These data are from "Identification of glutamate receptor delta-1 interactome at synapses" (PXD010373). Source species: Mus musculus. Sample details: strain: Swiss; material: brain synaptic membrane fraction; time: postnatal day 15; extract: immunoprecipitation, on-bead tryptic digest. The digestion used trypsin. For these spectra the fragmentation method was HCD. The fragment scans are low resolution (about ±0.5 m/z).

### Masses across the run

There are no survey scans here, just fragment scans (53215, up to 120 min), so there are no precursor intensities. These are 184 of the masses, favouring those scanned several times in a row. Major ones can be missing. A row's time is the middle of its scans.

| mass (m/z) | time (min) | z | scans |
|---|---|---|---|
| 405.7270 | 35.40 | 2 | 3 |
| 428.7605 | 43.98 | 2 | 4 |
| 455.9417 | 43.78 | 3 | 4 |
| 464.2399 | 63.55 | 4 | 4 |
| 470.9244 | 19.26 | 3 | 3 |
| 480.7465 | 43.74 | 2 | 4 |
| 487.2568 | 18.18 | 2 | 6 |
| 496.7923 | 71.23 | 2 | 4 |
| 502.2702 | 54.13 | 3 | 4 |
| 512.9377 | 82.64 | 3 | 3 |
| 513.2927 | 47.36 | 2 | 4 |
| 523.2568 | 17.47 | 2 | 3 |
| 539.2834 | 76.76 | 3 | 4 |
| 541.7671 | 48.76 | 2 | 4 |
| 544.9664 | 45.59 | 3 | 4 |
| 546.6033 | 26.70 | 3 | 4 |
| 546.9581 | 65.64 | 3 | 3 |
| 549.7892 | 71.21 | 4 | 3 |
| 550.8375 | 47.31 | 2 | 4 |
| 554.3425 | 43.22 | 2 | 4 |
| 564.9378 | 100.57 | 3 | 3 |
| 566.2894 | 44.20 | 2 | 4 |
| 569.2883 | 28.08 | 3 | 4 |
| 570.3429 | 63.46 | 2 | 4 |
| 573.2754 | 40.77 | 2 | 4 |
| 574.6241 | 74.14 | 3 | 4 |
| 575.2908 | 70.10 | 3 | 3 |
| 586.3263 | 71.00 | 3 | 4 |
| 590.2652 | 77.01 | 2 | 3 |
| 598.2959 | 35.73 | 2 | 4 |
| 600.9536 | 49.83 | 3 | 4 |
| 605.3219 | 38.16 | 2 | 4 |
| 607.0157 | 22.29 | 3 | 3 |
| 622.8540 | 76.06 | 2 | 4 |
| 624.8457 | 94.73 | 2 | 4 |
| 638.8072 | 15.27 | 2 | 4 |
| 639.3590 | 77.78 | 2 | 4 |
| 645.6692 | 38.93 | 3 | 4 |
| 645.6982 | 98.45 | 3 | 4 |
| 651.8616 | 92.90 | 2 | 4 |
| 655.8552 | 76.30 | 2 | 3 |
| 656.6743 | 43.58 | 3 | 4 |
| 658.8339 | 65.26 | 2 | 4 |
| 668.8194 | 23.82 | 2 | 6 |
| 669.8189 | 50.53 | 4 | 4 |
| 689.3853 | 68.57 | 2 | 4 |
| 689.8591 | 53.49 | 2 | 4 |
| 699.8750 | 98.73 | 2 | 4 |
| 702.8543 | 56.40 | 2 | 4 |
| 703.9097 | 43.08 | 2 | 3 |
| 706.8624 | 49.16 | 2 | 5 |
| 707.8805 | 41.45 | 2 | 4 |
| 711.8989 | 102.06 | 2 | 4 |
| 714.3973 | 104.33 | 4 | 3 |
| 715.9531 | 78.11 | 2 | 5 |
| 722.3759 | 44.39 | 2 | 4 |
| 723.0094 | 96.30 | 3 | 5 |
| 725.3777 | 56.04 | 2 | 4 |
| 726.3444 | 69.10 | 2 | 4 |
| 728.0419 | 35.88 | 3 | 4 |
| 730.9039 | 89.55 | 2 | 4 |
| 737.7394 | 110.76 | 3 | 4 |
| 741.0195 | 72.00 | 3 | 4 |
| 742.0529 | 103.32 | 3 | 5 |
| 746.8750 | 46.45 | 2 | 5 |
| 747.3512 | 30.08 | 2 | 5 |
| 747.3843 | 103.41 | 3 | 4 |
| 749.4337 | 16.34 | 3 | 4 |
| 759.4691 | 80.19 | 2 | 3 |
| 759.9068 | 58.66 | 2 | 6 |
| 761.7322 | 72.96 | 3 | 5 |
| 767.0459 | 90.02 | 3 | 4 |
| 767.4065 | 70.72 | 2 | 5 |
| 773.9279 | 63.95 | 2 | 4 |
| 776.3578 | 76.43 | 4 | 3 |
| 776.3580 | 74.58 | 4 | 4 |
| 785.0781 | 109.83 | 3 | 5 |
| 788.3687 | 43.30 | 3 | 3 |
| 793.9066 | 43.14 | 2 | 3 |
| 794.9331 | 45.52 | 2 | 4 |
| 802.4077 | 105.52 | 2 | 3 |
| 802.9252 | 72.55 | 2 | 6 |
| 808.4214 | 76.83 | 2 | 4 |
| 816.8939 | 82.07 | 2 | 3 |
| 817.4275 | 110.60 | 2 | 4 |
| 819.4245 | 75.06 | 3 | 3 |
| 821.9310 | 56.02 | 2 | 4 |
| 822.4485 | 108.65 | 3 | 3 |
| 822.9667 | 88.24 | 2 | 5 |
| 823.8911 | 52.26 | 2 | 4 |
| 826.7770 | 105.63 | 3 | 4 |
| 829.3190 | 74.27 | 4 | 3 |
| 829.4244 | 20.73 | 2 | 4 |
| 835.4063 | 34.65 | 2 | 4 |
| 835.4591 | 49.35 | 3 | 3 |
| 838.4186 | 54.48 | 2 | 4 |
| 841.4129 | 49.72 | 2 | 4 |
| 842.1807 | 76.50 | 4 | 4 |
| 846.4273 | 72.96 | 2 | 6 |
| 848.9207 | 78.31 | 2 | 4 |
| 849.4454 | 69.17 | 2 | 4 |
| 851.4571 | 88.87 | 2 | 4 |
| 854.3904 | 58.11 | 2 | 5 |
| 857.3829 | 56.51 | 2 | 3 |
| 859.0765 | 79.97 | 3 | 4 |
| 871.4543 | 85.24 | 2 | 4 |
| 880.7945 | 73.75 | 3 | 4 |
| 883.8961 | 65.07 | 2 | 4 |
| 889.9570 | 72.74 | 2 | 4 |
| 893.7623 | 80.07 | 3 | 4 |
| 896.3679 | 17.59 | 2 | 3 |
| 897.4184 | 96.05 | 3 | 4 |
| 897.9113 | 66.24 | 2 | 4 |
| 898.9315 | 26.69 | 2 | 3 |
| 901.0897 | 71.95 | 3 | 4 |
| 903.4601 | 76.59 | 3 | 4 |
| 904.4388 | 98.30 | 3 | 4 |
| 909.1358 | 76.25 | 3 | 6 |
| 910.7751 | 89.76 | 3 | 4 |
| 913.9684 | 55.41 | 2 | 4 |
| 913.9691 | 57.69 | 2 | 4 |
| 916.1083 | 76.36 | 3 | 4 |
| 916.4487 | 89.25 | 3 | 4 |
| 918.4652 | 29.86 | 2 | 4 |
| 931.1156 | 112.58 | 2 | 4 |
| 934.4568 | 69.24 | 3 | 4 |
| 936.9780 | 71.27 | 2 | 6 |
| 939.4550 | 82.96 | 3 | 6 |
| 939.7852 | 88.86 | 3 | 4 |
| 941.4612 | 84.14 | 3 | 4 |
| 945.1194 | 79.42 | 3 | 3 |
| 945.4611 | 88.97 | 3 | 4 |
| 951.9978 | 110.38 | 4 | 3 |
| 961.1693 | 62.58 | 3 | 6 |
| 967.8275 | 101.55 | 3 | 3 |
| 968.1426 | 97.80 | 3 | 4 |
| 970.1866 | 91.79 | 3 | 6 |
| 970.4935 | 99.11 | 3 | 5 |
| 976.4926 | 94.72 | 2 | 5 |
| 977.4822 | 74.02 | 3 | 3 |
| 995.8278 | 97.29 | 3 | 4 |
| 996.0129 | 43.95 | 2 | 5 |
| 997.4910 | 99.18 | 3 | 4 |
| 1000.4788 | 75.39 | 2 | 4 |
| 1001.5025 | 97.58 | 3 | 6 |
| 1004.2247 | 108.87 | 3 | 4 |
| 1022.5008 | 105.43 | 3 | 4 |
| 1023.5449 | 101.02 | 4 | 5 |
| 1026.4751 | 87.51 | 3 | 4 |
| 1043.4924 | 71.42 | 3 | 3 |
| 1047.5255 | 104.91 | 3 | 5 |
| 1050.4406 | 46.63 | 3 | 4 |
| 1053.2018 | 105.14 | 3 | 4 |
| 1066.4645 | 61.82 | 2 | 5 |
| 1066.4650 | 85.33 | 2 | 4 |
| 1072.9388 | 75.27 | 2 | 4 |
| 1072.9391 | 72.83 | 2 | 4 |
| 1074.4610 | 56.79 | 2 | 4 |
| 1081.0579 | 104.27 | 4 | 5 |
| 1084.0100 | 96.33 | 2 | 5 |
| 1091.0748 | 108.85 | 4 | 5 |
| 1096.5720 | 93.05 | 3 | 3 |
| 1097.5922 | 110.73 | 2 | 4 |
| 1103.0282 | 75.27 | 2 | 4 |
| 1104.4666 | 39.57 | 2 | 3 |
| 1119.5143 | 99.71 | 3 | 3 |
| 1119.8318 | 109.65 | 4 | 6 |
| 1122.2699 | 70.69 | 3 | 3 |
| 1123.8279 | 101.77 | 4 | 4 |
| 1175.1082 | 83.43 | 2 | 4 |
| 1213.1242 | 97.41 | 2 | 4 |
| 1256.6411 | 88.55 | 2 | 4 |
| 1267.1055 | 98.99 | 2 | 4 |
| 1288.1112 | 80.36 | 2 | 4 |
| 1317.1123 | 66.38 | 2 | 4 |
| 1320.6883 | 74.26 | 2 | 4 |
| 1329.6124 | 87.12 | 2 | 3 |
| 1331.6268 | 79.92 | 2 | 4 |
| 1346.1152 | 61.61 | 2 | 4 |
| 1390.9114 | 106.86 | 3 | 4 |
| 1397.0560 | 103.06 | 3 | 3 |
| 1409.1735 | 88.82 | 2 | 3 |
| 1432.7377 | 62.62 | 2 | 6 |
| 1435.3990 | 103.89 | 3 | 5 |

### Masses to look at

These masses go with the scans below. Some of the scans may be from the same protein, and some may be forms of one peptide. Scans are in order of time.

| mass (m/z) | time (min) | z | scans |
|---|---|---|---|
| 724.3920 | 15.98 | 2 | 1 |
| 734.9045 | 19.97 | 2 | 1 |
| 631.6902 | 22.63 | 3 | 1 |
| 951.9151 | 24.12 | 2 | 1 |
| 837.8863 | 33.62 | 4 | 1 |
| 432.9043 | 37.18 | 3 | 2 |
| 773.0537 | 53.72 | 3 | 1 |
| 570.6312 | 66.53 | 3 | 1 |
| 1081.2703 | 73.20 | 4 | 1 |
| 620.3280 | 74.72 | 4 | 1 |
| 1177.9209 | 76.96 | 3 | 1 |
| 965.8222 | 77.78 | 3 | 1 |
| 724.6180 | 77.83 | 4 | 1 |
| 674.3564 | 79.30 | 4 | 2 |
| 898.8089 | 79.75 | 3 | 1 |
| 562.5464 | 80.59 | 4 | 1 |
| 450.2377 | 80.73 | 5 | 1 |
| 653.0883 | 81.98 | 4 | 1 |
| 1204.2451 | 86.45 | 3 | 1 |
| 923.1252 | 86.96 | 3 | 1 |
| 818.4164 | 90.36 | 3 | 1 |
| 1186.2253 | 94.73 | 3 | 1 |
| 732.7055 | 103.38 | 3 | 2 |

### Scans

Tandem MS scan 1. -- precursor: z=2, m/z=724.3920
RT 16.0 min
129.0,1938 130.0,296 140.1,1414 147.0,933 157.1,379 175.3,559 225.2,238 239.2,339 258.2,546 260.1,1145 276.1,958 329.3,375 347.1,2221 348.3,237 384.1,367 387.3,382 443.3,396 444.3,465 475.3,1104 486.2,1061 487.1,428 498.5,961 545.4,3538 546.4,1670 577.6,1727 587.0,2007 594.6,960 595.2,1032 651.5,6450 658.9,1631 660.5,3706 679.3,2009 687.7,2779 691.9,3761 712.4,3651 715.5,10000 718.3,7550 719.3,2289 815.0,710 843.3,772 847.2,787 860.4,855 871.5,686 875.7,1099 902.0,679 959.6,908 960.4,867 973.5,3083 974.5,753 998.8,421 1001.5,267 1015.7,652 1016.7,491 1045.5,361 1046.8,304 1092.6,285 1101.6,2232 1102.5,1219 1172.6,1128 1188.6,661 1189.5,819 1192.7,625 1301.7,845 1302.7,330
Possible peptides:
* VRTESSEALKAEK (prob. 0.99)
Protein: Microtubule-associated protein 1A (Map1a, Q9QYR6)
Marked peaks: [(147.0, "y1"), (276.1, "y2"), (347.1, "y3"), (475.3, "y4"), (875.7, "y8"), (1192.7, "y11"), (486.2, "b4"), (660.5, "b6"), (860.4, "b8"), (973.5, "b9"), (1101.6, "b10"), (1172.6, "b11"), (587.0, "b11++"), (1301.7, "b12"), (651.5, "b12++"), (129.0, "y1-H2O"), (258.2, "y2-H2O"), (239.2, "b2-NH3"), (843.3, "b8-NH3"), (545.4, "a5"), (715.5, "precursor-H2O++"), (487.1, "b4 isotope"), (974.5, "b9 isotope"), (1102.5, "b10 isotope"), (1302.7, "b12 isotope")]

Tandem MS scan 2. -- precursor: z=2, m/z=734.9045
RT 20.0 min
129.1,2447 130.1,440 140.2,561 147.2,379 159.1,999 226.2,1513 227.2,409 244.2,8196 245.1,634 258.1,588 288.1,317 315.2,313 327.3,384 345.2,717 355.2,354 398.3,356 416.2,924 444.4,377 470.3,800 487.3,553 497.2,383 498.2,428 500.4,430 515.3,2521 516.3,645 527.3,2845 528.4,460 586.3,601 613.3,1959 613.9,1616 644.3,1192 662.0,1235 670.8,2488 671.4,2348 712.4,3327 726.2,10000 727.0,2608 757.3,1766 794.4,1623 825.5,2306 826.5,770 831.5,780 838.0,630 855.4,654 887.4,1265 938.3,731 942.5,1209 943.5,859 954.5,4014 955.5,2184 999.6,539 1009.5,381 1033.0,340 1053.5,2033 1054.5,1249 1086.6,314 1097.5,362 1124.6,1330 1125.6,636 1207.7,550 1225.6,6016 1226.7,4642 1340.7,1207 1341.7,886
Possible peptides:
* KDTAVELGKGPEPK (prob. 0.99)
Protein: Microtubule-associated protein 1A (Map1a, Q9QYR6)
Marked peaks: [(147.2, "y1"), (244.2, "y2"), (470.3, "y4"), (712.4, "y7"), (825.5, "y8"), (954.5, "y9"), (1053.5, "y10"), (1124.6, "y11"), (1225.6, "y12"), (1340.7, "y13"), (670.8, "y13++"), (345.2, "b3"), (416.2, "b4"), (515.3, "b5"), (644.3, "b6"), (757.3, "b7"), (942.5, "b9"), (999.6, "b10"), (129.1, "y1-H2O"), (355.2, "y3-H2O"), (327.3, "b3-H2O"), (398.3, "b4-H2O"), (497.2, "b5-H2O"), (498.2, "b5-NH3"), (487.3, "a5"), (226.2, "y2-H2O or b2-H2O"), (527.3, "y5 or y10++"), (613.3, "y12++ or b12++"), (662.0, "b13++ or y13-H2O++"), (726.2, "precursor-H2O++"), (516.3, "b5 isotope"), (826.5, "y8 isotope"), (943.5, "b9 isotope"), (955.5, "y9 isotope"), (1054.5, "y10 isotope"), (1125.6, "y11 isotope"), (1226.7, "y12 isotope"), (1341.7, "y13 isotope")]

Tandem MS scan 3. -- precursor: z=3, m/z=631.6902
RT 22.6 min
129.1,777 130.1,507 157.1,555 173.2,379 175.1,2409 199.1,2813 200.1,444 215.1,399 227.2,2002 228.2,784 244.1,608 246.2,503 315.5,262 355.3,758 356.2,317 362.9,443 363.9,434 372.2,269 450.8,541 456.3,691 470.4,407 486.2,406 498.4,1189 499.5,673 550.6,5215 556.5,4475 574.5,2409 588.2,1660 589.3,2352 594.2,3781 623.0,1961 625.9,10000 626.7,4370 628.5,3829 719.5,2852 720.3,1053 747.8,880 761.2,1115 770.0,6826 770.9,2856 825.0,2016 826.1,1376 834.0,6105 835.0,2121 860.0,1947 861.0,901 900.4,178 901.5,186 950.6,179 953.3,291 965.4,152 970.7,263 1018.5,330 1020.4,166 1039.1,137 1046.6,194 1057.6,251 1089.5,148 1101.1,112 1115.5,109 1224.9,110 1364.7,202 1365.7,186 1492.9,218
Possible peptides:
* LLQTGQEKPRPGAWRR (prob. 0.99)
Protein: Large ribosomal subunit protein uL29m (Mrpl47, Q8K2Y7)
Marked peaks: [(175.1, "y1"), (588.2, "y4"), (719.5, "y12++"), (770.0, "y13++"), (834.0, "y14++"), (556.5, "y14+++"), (594.2, "y15+++"), (227.2, "b2"), (355.3, "b3"), (456.3, "b4"), (860.0, "b15++"), (157.1, "y1-H2O"), (825.0, "y14-H2O++"), (199.1, "a2"), (498.4, "b9++ or y8++"), (761.2, "y13-H2O++ or y13-NH3++"), (625.9, "precursor-H2O+++")]

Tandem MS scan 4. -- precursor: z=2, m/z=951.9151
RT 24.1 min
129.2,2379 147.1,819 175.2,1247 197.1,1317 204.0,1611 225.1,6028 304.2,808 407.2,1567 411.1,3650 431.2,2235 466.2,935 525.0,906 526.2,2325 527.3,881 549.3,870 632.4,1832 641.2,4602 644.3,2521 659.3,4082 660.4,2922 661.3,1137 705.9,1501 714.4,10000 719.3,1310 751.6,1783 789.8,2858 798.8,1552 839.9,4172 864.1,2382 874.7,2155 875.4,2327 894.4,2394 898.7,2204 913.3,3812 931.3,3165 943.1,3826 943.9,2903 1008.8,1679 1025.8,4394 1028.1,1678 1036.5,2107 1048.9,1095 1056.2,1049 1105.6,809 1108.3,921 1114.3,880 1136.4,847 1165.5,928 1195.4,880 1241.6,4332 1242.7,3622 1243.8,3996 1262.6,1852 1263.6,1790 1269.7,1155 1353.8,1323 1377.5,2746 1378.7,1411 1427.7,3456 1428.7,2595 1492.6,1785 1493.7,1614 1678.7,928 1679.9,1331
Possible peptides:
* SHWDDGTNDSDLEKGAR (prob. 0.99)
Protein: Microtubule-associated protein 1A (Map1a, Q9QYR6)
Marked peaks: [(175.2, "y1"), (431.2, "y4"), (875.4, "y8"), (1262.6, "y12"), (1377.5, "y13"), (1492.6, "y14"), (1678.7, "y15"), (839.9, "y15++"), (225.1, "b2"), (411.1, "b3"), (526.2, "b4"), (641.2, "b5"), (913.3, "b8"), (197.1, "a2"), (943.1, "precursor-H2O++"), (527.3, "b4 isotope"), (1263.6, "y12 isotope"), (1493.7, "y14 isotope")]

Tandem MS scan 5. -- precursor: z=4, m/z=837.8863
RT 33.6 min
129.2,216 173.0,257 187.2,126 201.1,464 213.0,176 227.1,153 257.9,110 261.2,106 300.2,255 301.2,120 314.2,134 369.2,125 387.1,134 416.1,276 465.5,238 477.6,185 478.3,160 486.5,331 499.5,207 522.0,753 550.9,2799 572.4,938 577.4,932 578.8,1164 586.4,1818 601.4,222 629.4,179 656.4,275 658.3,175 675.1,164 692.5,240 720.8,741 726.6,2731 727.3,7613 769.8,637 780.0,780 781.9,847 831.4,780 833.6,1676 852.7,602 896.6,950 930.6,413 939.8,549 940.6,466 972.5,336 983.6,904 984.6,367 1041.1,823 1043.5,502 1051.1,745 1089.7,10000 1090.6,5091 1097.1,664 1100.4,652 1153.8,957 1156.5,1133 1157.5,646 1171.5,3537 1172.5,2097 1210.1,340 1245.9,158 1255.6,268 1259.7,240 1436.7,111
Possible peptides:
* AEGEREGEGGAGAPDSSSFSSKVPEVTESHTTR (prob. 0.99)
Protein: Microtubule-associated protein 1A (Map1a, Q9QYR6)
Marked peaks: [(601.4, "y5"), (831.4, "y7"), (416.1, "y7++"), (930.6, "y8"), (1156.5, "y10"), (578.8, "y10++"), (1255.6, "y11"), (1041.1, "y19++"), (1089.7, "y20++"), (1153.8, "y22++"), (201.1, "b2"), (387.1, "b4"), (972.5, "b10"), (1043.5, "b11"), (1100.4, "b12"), (550.9, "b12++"), (1171.5, "b13"), (586.4, "b13++"), (1097.1, "b23++"), (1210.1, "b25++"), (1259.7, "b26++"), (577.4, "b13-H2O++"), (173.0, "a2"), (896.6, "y16++ or b19++"), (983.6, "y18++ or b21++"), (833.6, "precursor-H2O++++"), (1157.5, "y10 isotope"), (1172.5, "b13 isotope")]

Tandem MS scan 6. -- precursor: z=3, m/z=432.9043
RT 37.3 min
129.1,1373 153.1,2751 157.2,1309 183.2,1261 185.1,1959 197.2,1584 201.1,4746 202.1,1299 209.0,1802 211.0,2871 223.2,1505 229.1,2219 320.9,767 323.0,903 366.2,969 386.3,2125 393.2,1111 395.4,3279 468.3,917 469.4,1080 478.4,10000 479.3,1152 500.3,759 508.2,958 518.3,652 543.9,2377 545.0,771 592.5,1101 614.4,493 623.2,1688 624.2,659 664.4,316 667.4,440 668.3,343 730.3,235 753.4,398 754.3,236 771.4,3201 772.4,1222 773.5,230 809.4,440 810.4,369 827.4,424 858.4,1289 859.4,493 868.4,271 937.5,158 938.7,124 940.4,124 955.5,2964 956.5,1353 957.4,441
Possible peptides:
* LPMPSPERLEK (prob. 0.99)
Protein: Large ribosomal subunit protein uL29m (Mrpl47, Q8K2Y7)
Marked peaks: [(771.4, "y6"), (386.3, "y6++"), (858.4, "y7"), (955.5, "y8"), (478.4, "y8++"), (543.9, "y9++"), (592.5, "y10++"), (395.4, "y10+++"), (211.0, "b2"), (623.2, "b6"), (129.1, "y1-H2O"), (753.4, "y6-H2O"), (937.5, "y8-H2O"), (469.4, "y8-H2O++"), (508.2, "b5-H2O"), (183.2, "a2"), (624.2, "b6 isotope"), (772.4, "y6 isotope"), (859.4, "y7 isotope"), (956.5, "y8 isotope")]

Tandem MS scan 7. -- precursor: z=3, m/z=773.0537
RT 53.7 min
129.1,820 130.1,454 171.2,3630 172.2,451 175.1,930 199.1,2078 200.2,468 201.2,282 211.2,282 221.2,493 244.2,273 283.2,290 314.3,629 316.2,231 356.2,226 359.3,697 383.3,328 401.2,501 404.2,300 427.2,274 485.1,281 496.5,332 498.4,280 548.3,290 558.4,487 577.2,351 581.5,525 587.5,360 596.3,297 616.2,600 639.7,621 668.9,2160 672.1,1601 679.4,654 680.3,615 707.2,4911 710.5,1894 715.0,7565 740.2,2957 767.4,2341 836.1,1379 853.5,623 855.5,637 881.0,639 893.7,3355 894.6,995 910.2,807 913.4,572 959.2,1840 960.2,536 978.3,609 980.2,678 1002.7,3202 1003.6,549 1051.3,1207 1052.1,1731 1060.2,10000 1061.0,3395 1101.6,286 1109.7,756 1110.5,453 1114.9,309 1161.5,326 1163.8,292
Possible peptides:
* VVDSMDNVDKVVQEREDALR (prob. 0.99)
Protein: Large ribosomal subunit protein uL29m (Mrpl47, Q8K2Y7)
Marked peaks: [(175.1, "y1"), (359.3, "y3"), (672.1, "y11++"), (836.1, "y14++"), (893.7, "y15++"), (959.2, "y16++"), (1002.7, "y17++"), (668.9, "y17+++"), (1060.2, "y18++"), (707.2, "y18+++"), (1109.7, "y19++"), (740.2, "y19+++"), (199.1, "b2"), (314.3, "b3"), (401.2, "b4"), (980.2, "b17++"), (1051.3, "y18-H2O++"), (171.2, "a2"), (715.0, "b19+++ or b13++"), (767.4, "precursor-H2O+++")]

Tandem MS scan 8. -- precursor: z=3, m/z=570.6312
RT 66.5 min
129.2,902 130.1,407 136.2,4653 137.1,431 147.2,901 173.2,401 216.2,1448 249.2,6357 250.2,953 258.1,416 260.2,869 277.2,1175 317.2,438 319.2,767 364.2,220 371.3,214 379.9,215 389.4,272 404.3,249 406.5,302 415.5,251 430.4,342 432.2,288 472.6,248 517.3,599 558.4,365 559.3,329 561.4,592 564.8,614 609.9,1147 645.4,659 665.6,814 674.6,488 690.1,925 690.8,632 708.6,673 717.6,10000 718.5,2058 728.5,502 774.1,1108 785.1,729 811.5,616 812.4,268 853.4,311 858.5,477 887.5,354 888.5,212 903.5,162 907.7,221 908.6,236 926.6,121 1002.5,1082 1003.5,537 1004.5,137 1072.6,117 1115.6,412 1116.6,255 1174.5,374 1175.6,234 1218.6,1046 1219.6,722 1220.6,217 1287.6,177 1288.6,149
Possible peptides:
* YISQCIDEIKQELK (prob. 0.99)
Protein: AP-3 complex subunit delta-1 (Ap3d1, O54774)
Marked peaks: [(147.2, "y1"), (260.2, "y2"), (389.4, "y3"), (517.3, "y4"), (645.4, "y5"), (379.9, "y6++"), (887.5, "y7"), (1002.5, "y8"), (1115.6, "y9"), (558.4, "y9++"), (1218.6, "y10"), (609.9, "y10++"), (717.6, "y12++"), (774.1, "y13++"), (277.2, "b2"), (364.2, "b3"), (129.2, "y1-H2O"), (371.3, "y3-H2O"), (665.6, "y11-NH3++"), (249.2, "a2"), (136.2, "imm. Y"), (888.5, "y7 isotope"), (1003.5, "y8 isotope"), (1116.6, "y9 isotope"), (1219.6, "y10 isotope")]

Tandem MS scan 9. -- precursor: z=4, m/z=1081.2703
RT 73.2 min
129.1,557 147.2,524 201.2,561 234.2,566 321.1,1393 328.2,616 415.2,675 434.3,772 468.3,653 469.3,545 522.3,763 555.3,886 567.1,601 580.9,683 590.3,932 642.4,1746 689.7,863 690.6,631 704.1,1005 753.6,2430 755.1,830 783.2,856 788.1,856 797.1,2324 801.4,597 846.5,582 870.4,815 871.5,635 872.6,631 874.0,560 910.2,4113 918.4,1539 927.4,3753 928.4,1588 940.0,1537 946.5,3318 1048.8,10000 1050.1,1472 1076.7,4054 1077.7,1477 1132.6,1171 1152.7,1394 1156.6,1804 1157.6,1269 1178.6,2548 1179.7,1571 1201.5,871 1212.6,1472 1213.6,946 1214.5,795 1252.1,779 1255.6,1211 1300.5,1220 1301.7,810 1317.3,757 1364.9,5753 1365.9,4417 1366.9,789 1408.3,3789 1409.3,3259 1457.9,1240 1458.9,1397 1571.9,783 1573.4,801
Possible peptides:
* EQQLHKDLWPMVSPEDTQSLSFSEESPSKETSLDISSK selected as M+2 (prob. 0.85)
Protein: Microtubule-associated protein 1A (Map1a, Q9QYR6)
Marked peaks: [(147.2, "y1"), (234.2, "y2"), (321.1, "y3"), (434.3, "y4"), (689.7, "y13++"), (1364.9, "y25++"), (1408.3, "y26++"), (1457.9, "y27++"), (1571.9, "y29++"), (1178.6, "b9"), (704.1, "b11++"), (753.6, "b12++"), (797.1, "b13++"), (129.1, "y1-H2O"), (910.2, "b15++ or y25+++"), (1076.7, "precursor-H2O++++"), (1179.7, "b9 isotope")]

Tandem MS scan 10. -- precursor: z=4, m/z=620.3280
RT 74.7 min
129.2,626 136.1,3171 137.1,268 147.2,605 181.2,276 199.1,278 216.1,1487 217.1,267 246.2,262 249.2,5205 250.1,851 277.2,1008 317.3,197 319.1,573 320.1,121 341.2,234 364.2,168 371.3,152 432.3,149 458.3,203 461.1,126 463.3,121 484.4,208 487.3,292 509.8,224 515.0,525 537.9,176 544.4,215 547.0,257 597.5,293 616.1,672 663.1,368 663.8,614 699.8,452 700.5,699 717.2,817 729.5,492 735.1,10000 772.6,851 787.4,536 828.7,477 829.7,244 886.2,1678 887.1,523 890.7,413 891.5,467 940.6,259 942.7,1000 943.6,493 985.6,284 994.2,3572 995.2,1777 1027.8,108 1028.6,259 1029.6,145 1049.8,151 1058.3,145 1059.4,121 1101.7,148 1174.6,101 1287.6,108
Relative to scan 8, this peptide measures about 768.41 Da heavier. Shared peaks include that scan's b2, b3 and y1. Shifted by that mass, divided by the ion's charge: scan 8's y2 to 1028.6 (y9 here), y9++ to 942.7 (y16++ here), y10++ to 994.2 (y17++ here).
Possible peptides:
* YISQCIDEIKQELKQDNIAVK (prob. 0.99)
Protein: AP-3 complex subunit delta-1 (Ap3d1, O54774)
Marked peaks: [(147.2, "y1"), (246.2, "y2"), (216.1, "y4++"), (544.4, "y5"), (787.4, "y7"), (458.3, "y8++"), (1028.6, "y9"), (515.0, "y9++"), (509.8, "y13+++"), (828.7, "y14++"), (886.2, "y15++"), (942.7, "y16++"), (994.2, "y17++"), (735.1, "y19+++"), (772.6, "y20+++"), (277.2, "b2"), (364.2, "b3"), (597.5, "b10++"), (129.2, "y1-H2O"), (717.2, "b12-H2O++"), (249.2, "a2"), (616.1, "precursor-H2O++++"), (136.1, "imm. Y"), (1029.6, "y9 isotope")]

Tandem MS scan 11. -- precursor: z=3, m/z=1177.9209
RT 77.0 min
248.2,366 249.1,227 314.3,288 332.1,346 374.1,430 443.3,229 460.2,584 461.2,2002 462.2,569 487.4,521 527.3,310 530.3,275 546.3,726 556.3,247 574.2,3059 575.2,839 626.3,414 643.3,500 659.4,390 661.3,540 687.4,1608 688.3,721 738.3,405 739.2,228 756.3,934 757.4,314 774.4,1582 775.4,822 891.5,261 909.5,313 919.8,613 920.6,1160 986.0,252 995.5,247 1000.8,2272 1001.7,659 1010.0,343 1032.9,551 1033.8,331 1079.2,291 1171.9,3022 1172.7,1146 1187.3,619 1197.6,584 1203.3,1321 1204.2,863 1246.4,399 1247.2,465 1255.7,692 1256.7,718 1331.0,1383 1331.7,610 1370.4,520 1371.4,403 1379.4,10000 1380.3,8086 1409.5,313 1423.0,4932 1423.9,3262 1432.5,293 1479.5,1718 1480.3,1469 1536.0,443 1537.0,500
Possible peptides:
* SPFEIISPPASPPEMTGQRVPSAPGQESPVPDTK selected as M+1 (prob. 0.85)
Protein: Microtubule-associated protein 1A (Map1a, Q9QYR6)
Marked peaks: [(248.2, "y2"), (460.2, "y4"), (1409.5, "y14"), (1203.3, "y23++"), (1331.0, "y26++"), (1379.4, "y27++"), (1423.0, "y28++"), (1479.5, "y29++"), (332.1, "b3"), (461.2, "b4"), (574.2, "b5"), (687.4, "b6"), (774.4, "b7"), (556.3, "b5-H2O"), (756.3, "b7-H2O"), (546.3, "a5"), (1171.9, "precursor-H2O+++"), (462.2, "b4 isotope"), (575.2, "b5 isotope"), (688.3, "b6 isotope"), (757.4, "b7-H2O isotope"), (775.4, "b7 isotope")]

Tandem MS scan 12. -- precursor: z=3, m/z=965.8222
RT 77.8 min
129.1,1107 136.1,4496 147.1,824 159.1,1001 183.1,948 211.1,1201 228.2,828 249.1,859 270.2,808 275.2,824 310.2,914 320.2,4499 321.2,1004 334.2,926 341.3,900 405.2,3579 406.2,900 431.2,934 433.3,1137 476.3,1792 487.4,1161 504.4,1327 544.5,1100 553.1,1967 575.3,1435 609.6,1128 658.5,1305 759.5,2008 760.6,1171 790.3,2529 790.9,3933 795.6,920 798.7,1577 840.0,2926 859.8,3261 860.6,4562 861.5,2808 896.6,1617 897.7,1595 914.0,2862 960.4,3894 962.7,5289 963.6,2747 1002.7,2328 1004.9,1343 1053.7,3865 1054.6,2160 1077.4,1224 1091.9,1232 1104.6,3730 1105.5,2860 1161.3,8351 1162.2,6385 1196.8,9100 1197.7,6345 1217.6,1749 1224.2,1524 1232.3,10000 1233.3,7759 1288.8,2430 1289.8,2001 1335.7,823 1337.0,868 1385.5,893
Possible peptides:
* VGYLAASQCFHEGTDVIMLTTNQIRK (prob. 0.99)
Protein: AP-3 complex subunit delta-1 (Ap3d1, O54774)
Marked peaks: [(147.1, "y1"), (544.5, "y4"), (658.5, "y5"), (759.5, "y6"), (860.6, "y7"), (487.4, "y8++"), (1104.6, "y9"), (553.1, "y9++"), (1217.6, "y10"), (609.6, "y10++"), (795.6, "y14++"), (1053.7, "y18++"), (1161.3, "y20++"), (1196.8, "y21++"), (1232.3, "y22++"), (914.0, "y24+++"), (320.2, "b3"), (433.3, "b4"), (504.4, "b5"), (575.3, "b6"), (840.0, "b16++"), (896.6, "b17++"), (476.3, "a5"), (129.1, "a2 or y1-H2O"), (790.3, "b8 or b15++"), (859.8, "y15++ or y23+++"), (136.1, "imm. Y"), (760.6, "y6 isotope"), (861.5, "y7 isotope"), (1105.5, "y9 isotope")]

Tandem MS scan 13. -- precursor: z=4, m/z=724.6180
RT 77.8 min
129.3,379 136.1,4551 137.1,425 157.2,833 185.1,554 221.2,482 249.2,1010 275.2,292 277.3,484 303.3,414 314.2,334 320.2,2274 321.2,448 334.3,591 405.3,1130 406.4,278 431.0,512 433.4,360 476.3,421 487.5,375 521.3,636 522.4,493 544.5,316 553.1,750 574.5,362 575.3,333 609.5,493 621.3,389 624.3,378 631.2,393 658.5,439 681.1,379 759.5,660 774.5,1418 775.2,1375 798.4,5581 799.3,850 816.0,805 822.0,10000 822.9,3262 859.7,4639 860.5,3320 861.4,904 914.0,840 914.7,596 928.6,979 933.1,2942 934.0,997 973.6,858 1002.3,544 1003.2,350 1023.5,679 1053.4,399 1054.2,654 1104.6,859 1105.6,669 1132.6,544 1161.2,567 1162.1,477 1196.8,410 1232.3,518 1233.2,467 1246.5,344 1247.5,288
Same neutral mass as scan 12, at another charge and at about the same time. The peaks in common include scan 12's y5, y6, y8++, y9, y10++, y20++, y21++ and y24+++.
Possible peptides:
* VGYLAASQCFHEGTDVIMLTTNQIRK (prob. 0.99)
Protein: AP-3 complex subunit delta-1 (Ap3d1, O54774)
Marked peaks: [(303.3, "y2"), (544.5, "y4"), (658.5, "y5"), (759.5, "y6"), (973.6, "y8"), (487.5, "y8++"), (1104.6, "y9"), (609.5, "y10++"), (928.6, "y16++"), (1002.3, "y17++"), (1161.2, "y20++"), (774.5, "y20+++"), (1196.8, "y21++"), (798.4, "y21+++"), (822.0, "y22+++"), (914.0, "y24+++"), (933.1, "y25+++"), (157.2, "b2"), (320.2, "b3"), (433.4, "b4"), (1023.5, "b10-NH3"), (405.3, "a4"), (476.3, "a5"), (859.7, "y23+++ or y15++"), (136.1, "imm. Y"), (1105.6, "y9 isotope")]

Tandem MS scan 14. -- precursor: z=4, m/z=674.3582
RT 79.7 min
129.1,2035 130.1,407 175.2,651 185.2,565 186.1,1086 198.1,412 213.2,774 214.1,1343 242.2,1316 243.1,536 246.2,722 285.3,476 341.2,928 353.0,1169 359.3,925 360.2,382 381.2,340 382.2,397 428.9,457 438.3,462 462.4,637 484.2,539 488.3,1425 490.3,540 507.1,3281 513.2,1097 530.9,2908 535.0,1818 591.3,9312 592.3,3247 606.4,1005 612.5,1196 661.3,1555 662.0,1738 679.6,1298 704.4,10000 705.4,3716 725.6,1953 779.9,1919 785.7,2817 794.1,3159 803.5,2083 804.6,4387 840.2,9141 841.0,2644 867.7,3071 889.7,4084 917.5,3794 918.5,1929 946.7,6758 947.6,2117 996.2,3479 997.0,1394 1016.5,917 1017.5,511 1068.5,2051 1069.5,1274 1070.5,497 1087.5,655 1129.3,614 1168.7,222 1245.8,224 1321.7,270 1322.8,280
Possible peptides:
* LKEKLEDPDPGVQSAAVNVICELAR (prob. 0.99)
Protein: AP-3 complex subunit delta-1 (Ap3d1, O54774)
Marked peaks: [(175.2, "y1"), (246.2, "y2"), (359.3, "y3"), (488.3, "y4"), (591.3, "y5"), (704.4, "y6"), (353.0, "y6++"), (803.5, "y7"), (917.5, "y8"), (1016.5, "y9"), (1087.5, "y10"), (1245.8, "y12"), (242.2, "b2"), (186.1, "b3++"), (612.5, "b5"), (428.9, "b7++"), (1068.5, "b9"), (535.0, "b9++"), (1321.7, "b12"), (661.3, "b12++"), (725.6, "b13++"), (513.2, "b14+++"), (804.6, "b15++"), (840.2, "b16++"), (889.7, "b17++"), (946.7, "b18++"), (996.2, "b19++"), (1168.7, "b22++"), (341.2, "y3-H2O"), (214.1, "a2"), (592.3, "y5 isotope"), (705.4, "y6 isotope"), (918.5, "y8 isotope"), (1017.5, "y9 isotope"), (1069.5, "b9 isotope"), (1322.8, "b12 isotope")]

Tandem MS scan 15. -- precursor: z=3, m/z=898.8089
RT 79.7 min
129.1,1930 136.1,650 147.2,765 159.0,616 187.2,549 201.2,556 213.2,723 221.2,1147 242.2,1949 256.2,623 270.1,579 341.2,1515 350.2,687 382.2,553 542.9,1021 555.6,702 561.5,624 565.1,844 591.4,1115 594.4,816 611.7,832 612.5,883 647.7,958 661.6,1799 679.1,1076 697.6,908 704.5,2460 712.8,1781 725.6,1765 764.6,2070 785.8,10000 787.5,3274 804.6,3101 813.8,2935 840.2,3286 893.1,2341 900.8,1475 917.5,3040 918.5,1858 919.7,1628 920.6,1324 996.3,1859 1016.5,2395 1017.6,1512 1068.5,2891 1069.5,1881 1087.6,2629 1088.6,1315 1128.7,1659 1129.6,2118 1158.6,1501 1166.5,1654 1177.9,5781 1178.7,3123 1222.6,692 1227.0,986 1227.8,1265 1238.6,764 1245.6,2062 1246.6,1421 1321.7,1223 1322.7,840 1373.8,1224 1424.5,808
The same neutral mass as scan 14, at another charge and at about the same time. Shared peaks include that scan's b16++, b19++, y5, y6, y8, y9, y10 and y12.
Possible peptides:
* LKEKLEDPDPGVQSAAVNVICELAR (prob. 0.99)
Protein: AP-3 complex subunit delta-1 (Ap3d1, O54774)
Marked peaks: [(591.4, "y5"), (704.5, "y6"), (917.5, "y8"), (1016.5, "y9"), (1087.6, "y10"), (1158.6, "y11"), (1245.6, "y12"), (1373.8, "y13"), (813.8, "y16++"), (1227.0, "y23++"), (242.2, "b2"), (612.5, "b5"), (1068.5, "b9"), (1222.6, "b11"), (611.7, "b11++"), (1321.7, "b12"), (661.6, "b12++"), (725.6, "b13++"), (804.6, "b15++"), (840.2, "b16++"), (996.3, "b19++"), (341.2, "y3-H2O"), (594.4, "b5-H2O"), (893.1, "precursor-H2O+++"), (918.5, "y8 isotope"), (1017.6, "y9 isotope"), (1069.5, "b9 isotope"), (1088.6, "y10 isotope"), (1246.6, "y12 isotope"), (1322.7, "b12 isotope")]

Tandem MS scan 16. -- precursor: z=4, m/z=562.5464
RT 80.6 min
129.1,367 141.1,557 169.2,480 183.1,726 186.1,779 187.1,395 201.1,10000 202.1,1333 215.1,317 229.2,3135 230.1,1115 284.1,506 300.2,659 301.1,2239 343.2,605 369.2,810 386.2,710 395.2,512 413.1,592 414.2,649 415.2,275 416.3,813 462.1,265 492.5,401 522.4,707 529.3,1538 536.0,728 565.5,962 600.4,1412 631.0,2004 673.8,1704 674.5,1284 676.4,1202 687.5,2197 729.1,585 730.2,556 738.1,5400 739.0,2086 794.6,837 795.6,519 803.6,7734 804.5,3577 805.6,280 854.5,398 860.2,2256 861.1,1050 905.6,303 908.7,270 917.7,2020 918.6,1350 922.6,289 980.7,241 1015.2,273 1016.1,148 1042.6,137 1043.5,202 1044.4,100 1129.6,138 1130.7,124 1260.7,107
Possible peptides:
* DLANDIMTLMSHTKPYIRK (prob. 0.99)
Protein: AP-3 complex subunit delta-1 (Ap3d1, O54774)
Marked peaks: [(416.3, "y3"), (676.4, "y5"), (804.5, "y6"), (905.6, "y7"), (1042.6, "y8"), (1129.6, "y9"), (565.5, "y9++"), (1260.7, "y10"), (631.0, "y10++"), (687.5, "y11++"), (738.1, "y12++"), (803.6, "y13++"), (860.2, "y14++"), (917.7, "y15++"), (673.8, "y17+++"), (229.2, "b2"), (300.2, "b3"), (414.2, "b4"), (529.3, "b5"), (129.1, "y1-H2O"), (729.1, "y12-H2O++"), (794.6, "y13-H2O++"), (201.1, "a2"), (805.6, "y6 isotope"), (1130.7, "y9 isotope")]

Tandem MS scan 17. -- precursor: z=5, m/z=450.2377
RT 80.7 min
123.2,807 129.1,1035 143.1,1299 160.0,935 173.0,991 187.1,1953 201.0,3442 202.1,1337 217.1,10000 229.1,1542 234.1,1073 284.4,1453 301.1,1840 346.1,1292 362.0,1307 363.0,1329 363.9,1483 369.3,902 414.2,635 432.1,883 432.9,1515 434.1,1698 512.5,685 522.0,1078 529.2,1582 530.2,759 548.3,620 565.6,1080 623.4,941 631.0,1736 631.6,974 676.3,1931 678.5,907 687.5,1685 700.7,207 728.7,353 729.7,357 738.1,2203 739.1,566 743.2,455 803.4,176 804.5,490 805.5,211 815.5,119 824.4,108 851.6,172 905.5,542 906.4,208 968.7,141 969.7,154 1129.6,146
Same neutral mass as scan 16, at another charge and at about the same time. The peaks in common include that scan's y5, y6, y7, y9, y9++, y10++, y11++ and y12++.
Possible peptides:
* DLANDIMTLMSHTKPYIRK (prob. 0.99)
Protein: AP-3 complex subunit delta-1 (Ap3d1, O54774)
Marked peaks: [(676.3, "y5"), (804.5, "y6"), (905.5, "y7"), (522.0, "y8++"), (1129.6, "y9"), (565.6, "y9++"), (631.0, "y10++"), (687.5, "y11++"), (738.1, "y12++"), (229.1, "b2"), (414.2, "b4"), (529.2, "b5"), (129.1, "y1-H2O"), (678.5, "y11-H2O++"), (201.0, "a2"), (805.5, "y6 isotope"), (906.4, "y7 isotope")]

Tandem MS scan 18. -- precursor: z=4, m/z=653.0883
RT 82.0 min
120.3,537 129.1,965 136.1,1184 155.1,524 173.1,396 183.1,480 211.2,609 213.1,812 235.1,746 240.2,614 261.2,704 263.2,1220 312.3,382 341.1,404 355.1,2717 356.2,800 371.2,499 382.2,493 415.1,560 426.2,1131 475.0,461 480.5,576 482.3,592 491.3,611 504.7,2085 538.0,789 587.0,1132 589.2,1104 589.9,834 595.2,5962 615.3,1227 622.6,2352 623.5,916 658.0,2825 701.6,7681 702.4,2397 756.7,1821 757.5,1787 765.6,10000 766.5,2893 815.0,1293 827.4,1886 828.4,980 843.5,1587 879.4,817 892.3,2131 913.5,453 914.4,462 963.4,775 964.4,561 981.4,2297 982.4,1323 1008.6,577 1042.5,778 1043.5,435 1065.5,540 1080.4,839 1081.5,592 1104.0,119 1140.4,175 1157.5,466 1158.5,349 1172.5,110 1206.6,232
Possible peptides:
* EKLEDPDPGVQSAAVNVICELARR (prob. 0.99)
Protein: AP-3 complex subunit delta-1 (Ap3d1, O54774)
Marked peaks: [(480.5, "y8++"), (1172.5, "y10"), (587.0, "y10++"), (622.6, "y11++"), (658.0, "y12++"), (701.6, "y13++"), (765.6, "y14++"), (815.0, "y15++"), (892.3, "y17++"), (595.2, "y17+++"), (371.2, "b3"), (615.3, "b5"), (827.4, "b7"), (981.4, "b9"), (491.3, "b9++"), (1080.4, "b10"), (240.2, "b2-H2O"), (963.4, "b9-H2O"), (843.5, "y16++ or y7-NH3"), (828.4, "b7 isotope"), (982.4, "b9 isotope"), (1081.5, "b10 isotope")]

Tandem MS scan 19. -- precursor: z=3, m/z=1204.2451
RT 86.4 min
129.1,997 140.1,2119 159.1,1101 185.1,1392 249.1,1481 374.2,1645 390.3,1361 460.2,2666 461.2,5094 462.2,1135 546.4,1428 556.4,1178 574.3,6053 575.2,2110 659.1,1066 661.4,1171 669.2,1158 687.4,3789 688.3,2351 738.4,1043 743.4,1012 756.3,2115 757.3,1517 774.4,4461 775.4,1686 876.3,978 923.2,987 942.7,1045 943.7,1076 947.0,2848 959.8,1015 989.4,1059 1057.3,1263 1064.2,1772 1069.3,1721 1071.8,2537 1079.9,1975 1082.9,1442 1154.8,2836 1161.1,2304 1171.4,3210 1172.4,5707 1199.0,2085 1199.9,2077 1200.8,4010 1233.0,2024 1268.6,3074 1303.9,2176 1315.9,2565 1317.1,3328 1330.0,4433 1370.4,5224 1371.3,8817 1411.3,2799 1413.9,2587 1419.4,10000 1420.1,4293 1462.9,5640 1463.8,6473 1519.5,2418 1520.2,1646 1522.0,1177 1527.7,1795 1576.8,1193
Possible peptides:
* SPFEIISPPAS(+79.97)PPEMTGQRVPSAPGQESPVPDTK (prob. 0.35)
* SPFEIISPPASPPEMTGQRVPS(+79.97)APGQESPVPDTK (prob. 0.25)
* SPFEIISPPASPPEMT(+79.97)GQRVPSAPGQESPVPDTK (prob. 0.05)
* SPFEIISPPASPPEMTGQRVPSAPGQES(+79.97)PVPDTK (prob. 0.05)
Positional isomers that this scan does not fully resolve.
Protein: Microtubule-associated protein 1A (Map1a, Q9QYR6), if the peptide is right
Marked peaks for the leading candidate: [(460.2, "y4"), (743.4, "y7"), (1154.8, "y22++"), (1419.4, "y27++"), (1462.9, "y28++"), (1519.5, "y29++"), (185.1, "b2"), (461.2, "b4"), (574.3, "b5"), (687.4, "b6"), (774.4, "b7"), (129.1, "y1-H2O"), (1413.9, "y28-H3PO4++"), (1268.6, "b24-H2O++"), (1527.7, "b30-H3PO4++"), (1370.4, "b26++ or y27-H3PO4++"), (1171.4, "precursor-H3PO4+++"), (462.2, "b4 isotope"), (575.2, "b5 isotope"), (775.4, "b7 isotope")]

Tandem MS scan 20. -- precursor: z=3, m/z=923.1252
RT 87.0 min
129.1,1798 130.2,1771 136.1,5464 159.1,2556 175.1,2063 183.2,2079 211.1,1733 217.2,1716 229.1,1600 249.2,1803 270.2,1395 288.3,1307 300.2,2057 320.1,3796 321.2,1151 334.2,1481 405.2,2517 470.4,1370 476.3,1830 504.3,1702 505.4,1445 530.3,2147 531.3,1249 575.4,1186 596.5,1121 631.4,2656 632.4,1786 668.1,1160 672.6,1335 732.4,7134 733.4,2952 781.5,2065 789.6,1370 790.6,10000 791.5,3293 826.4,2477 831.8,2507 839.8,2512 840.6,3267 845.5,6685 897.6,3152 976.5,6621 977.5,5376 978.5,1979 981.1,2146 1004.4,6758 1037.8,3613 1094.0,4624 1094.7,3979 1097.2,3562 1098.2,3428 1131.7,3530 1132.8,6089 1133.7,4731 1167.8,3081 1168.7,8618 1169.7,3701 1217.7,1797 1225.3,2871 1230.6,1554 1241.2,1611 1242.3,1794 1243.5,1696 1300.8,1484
Relative to scan 13, the neutral mass is about 128.09 Da lighter. Shared peaks include that scan's b3. Moved by the same mass: that scan's y2 to 175.1 (y1 here), y5 to 530.3 (y4 here), y6 to 631.4 (y5 here), y8 to 845.5 (y7 here), y9 to 976.5 (y8 here).
Possible peptides:
* VGYLAASQCFHEGTDVIMLTTNQIR (prob. 0.99)
Protein: AP-3 complex subunit delta-1 (Ap3d1, O54774)
Marked peaks: [(175.1, "y1"), (288.3, "y2"), (530.3, "y4"), (631.4, "y5"), (732.4, "y6"), (845.5, "y7"), (976.5, "y8"), (1097.2, "y19++"), (1132.8, "y20++"), (320.1, "b3"), (217.2, "b4++"), (504.3, "b5"), (575.4, "b6"), (839.8, "b16++"), (270.2, "y2-H2O"), (781.5, "b15-H2O++"), (129.1, "a2"), (790.6, "b15++ or b8"), (1167.8, "b22-H2O++ or y21++"), (136.1, "imm. Y"), (733.4, "y6 isotope")]

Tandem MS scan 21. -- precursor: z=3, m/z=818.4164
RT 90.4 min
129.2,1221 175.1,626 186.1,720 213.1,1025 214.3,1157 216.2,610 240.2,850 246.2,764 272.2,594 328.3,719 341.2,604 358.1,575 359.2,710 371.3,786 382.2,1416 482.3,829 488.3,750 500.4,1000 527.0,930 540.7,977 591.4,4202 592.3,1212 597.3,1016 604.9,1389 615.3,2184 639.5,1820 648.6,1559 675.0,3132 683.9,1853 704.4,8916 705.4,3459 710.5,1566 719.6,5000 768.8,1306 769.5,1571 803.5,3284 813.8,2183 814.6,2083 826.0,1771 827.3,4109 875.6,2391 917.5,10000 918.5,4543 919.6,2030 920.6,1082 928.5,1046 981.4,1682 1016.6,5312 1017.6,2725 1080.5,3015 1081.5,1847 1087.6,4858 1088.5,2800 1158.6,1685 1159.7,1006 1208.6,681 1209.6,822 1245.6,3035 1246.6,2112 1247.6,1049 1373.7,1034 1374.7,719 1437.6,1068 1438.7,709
Against scan 18, the neutral mass is about 156.10 Da lighter. The peaks in common include scan 18's b3, b5, b7, b9 and b10. Shifted by that mass, divided by the ion's charge: that scan's y10 to 1016.6 (y9 here), y17++ to 813.8 (y16++ here).
Possible peptides:
* EKLEDPDPGVQSAAVNVICELAR (prob. 0.98)
Protein: AP-3 complex subunit delta-1 (Ap3d1, O54774)
Marked peaks: [(175.1, "y1"), (246.2, "y2"), (359.2, "y3"), (488.3, "y4"), (591.4, "y5"), (704.4, "y6"), (803.5, "y7"), (917.5, "y8"), (1016.6, "y9"), (1087.6, "y10"), (1158.6, "y11"), (1245.6, "y12"), (1373.7, "y13"), (813.8, "y16++"), (371.3, "b3"), (186.1, "b3++"), (500.4, "b4"), (615.3, "b5"), (827.3, "b7"), (981.4, "b9"), (1080.5, "b10"), (540.7, "b10++"), (1208.6, "b11"), (604.9, "b11++"), (648.6, "b12++"), (683.9, "b13++"), (1437.6, "b14"), (719.6, "b14++"), (768.8, "b15++"), (826.0, "b16++"), (875.6, "b17++"), (341.2, "y3-H2O"), (240.2, "b2-H2O"), (597.3, "b5-H2O"), (639.5, "b12-H2O++"), (675.0, "b13-H2O++"), (710.5, "b14-H2O++"), (482.3, "b4-H2O or b9-H2O++"), (592.3, "y5 isotope"), (705.4, "y6 isotope"), (918.5, "y8 isotope"), (1017.6, "y9 isotope"), (1081.5, "b10 isotope"), (1088.5, "y10 isotope"), (1159.7, "y11 isotope"), (1246.6, "y12 isotope"), (1374.7, "y13 isotope"), (1438.7, "b14 isotope")]

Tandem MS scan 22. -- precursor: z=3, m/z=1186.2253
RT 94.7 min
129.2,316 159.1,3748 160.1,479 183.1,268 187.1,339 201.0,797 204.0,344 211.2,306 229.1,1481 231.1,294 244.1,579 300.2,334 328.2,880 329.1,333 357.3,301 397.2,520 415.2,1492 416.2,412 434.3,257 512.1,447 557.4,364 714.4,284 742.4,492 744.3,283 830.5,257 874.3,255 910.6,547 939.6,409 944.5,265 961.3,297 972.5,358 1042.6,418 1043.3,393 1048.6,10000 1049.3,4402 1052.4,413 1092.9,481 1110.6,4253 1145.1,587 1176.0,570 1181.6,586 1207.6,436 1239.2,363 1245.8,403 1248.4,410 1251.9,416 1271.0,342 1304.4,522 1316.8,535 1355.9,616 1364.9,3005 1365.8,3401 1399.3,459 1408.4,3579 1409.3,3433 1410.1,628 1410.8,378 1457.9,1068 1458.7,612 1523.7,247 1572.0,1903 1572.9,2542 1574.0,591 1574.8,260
Possible peptides:
* DLWPMVSPEDTQSLSFSEESPSKETSLDISSK (prob. 0.90)
Protein: Microtubule-associated protein 1A (Map1a, Q9QYR6)
Marked peaks: [(434.3, "y4"), (1251.9, "y23++"), (1364.9, "y25++"), (1408.4, "y26++"), (1457.9, "y27++"), (1572.0, "y29++"), (1048.6, "y29+++"), (1110.6, "y30+++"), (229.1, "b2"), (415.2, "b3"), (512.1, "b4"), (742.4, "b6"), (211.2, "b2-H2O"), (397.2, "b3-H2O"), (201.0, "a2"), (1458.7, "a13"), (159.1, "imm. W")]

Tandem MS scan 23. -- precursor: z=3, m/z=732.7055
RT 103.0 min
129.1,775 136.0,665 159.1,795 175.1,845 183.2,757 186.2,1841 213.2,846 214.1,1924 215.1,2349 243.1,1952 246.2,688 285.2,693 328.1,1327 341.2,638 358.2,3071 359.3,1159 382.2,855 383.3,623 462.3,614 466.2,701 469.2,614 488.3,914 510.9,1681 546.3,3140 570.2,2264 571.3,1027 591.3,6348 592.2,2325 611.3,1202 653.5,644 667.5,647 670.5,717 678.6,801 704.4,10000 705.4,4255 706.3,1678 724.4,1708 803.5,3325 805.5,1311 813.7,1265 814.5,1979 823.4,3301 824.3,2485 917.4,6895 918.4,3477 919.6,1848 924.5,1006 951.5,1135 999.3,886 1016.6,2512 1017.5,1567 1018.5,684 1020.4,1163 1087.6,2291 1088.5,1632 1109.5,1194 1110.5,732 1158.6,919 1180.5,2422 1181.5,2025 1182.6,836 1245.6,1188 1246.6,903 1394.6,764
Against scan 21, this peptide measures about 257.13 Da lighter. Recurring here: scan 21's y6, y7, y8, y9, y10, y11, y12 and y16++. Moved by the same mass: scan 21's b4 to 243.1 (b2 here), b5 to 358.2 (b3 here), b7 to 570.2 (b5 here), b9 to 724.4 (b7 here), b10 to 823.4 (b8 here).
Possible peptides:
* LEDPDPGVQSAAVNVICELAR (prob. 0.99)
Protein: AP-3 complex subunit delta-1 (Ap3d1, O54774)
Marked peaks: [(175.1, "y1"), (246.2, "y2"), (488.3, "y4"), (591.3, "y5"), (704.4, "y6"), (803.5, "y7"), (917.4, "y8"), (1016.6, "y9"), (1087.6, "y10"), (1158.6, "y11"), (1245.6, "y12"), (813.7, "y16++"), (243.1, "b2"), (358.2, "b3"), (570.2, "b5"), (724.4, "b7"), (823.4, "b8"), (951.5, "b9"), (1109.5, "b11"), (1180.5, "b12"), (678.6, "y13-H2O++"), (510.9, "b10-H2O++"), (546.3, "b11-H2O++"), (215.1, "a2"), (571.3, "b5 isotope"), (592.2, "y5 isotope"), (705.4, "y6 isotope"), (918.4, "y8 isotope"), (1017.5, "y9 isotope"), (1088.5, "y10 isotope"), (1110.5, "b11 isotope"), (1181.5, "b12 isotope"), (1246.6, "y12 isotope")]

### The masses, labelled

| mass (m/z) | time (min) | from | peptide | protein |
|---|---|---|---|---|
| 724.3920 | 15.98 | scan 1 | VRTESSEALKAEK | Map1a |
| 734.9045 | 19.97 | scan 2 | KDTAVELGKGPEPK | Map1a |
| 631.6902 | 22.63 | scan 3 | LLQTGQEKPRPGAWRR | Mrpl47 |
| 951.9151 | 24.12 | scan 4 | SHWDDGTNDSDLEKGAR | Map1a |
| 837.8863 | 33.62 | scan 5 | AEGEREGEGGAGAPDSSSFSSKVPEVTESHTTR | Map1a |
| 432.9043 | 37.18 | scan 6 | LPMPSPERLEK | Mrpl47 |
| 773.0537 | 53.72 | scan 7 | VVDSMDNVDKVVQEREDALR | Mrpl47 |
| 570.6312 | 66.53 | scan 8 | YISQCIDEIKQELK | Ap3d1 |
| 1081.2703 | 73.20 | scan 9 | EQQLHKDLWPMVSPEDTQSLSFSEESPSKETSLDISSK selected as M+2 | Map1a |
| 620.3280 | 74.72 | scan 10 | YISQCIDEIKQELKQDNIAVK | Ap3d1 |
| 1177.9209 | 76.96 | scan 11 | SPFEIISPPASPPEMTGQRVPSAPGQESPVPDTK selected as M+1 | Map1a |
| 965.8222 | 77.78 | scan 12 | VGYLAASQCFHEGTDVIMLTTNQIRK | Ap3d1 |
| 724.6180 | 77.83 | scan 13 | VGYLAASQCFHEGTDVIMLTTNQIRK | Ap3d1 |
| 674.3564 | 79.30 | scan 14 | LKEKLEDPDPGVQSAAVNVICELAR | Ap3d1 |
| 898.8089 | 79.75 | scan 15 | LKEKLEDPDPGVQSAAVNVICELAR | Ap3d1 |
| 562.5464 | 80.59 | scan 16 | DLANDIMTLMSHTKPYIRK | Ap3d1 |
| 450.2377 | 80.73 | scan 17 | DLANDIMTLMSHTKPYIRK | Ap3d1 |
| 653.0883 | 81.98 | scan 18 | EKLEDPDPGVQSAAVNVICELARR | Ap3d1 |
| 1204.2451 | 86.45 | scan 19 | SPFEIISPPAS(+79.97)PPEMTGQRVPSAPGQESPVPDTK (only a guess) | Map1a, if the peptide is right |
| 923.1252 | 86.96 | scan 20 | VGYLAASQCFHEGTDVIMLTTNQIR | Ap3d1 |
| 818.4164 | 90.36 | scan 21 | EKLEDPDPGVQSAAVNVICELAR | Ap3d1 |
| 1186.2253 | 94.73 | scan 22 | DLWPMVSPEDTQSLSFSEESPSKETSLDISSK | Map1a |
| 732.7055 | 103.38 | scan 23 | LEDPDPGVQSAAVNVICELAR | Ap3d1 |

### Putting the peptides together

- Scans 1, 2, 4, 5, 9, 11 and 22: 7 peptides of Microtubule-associated protein 1A (Map1a, Q9QYR6). These scans cover residues 380-392, 1165-1202, 1403-1416, 1762-1795, 1883-1915 and 2073-2089 of its 2776 residues. Scan 19 may belong here too.
- Scans 3, 6 and 7: 3 peptides of Large ribosomal subunit protein uL29m (Mrpl47, Q8K2Y7). These scans cover residues 126-172 of its 252 residues.
- Scans 8, 10, 12, 13, 14, 15, 16, 17, 18, 20, 21 and 23: 9 peptides of AP-3 complex subunit delta-1 (Ap3d1, O54774). These scans cover residues 35-55, 93-118, 146-164 and 188-213 of its 1199 residues.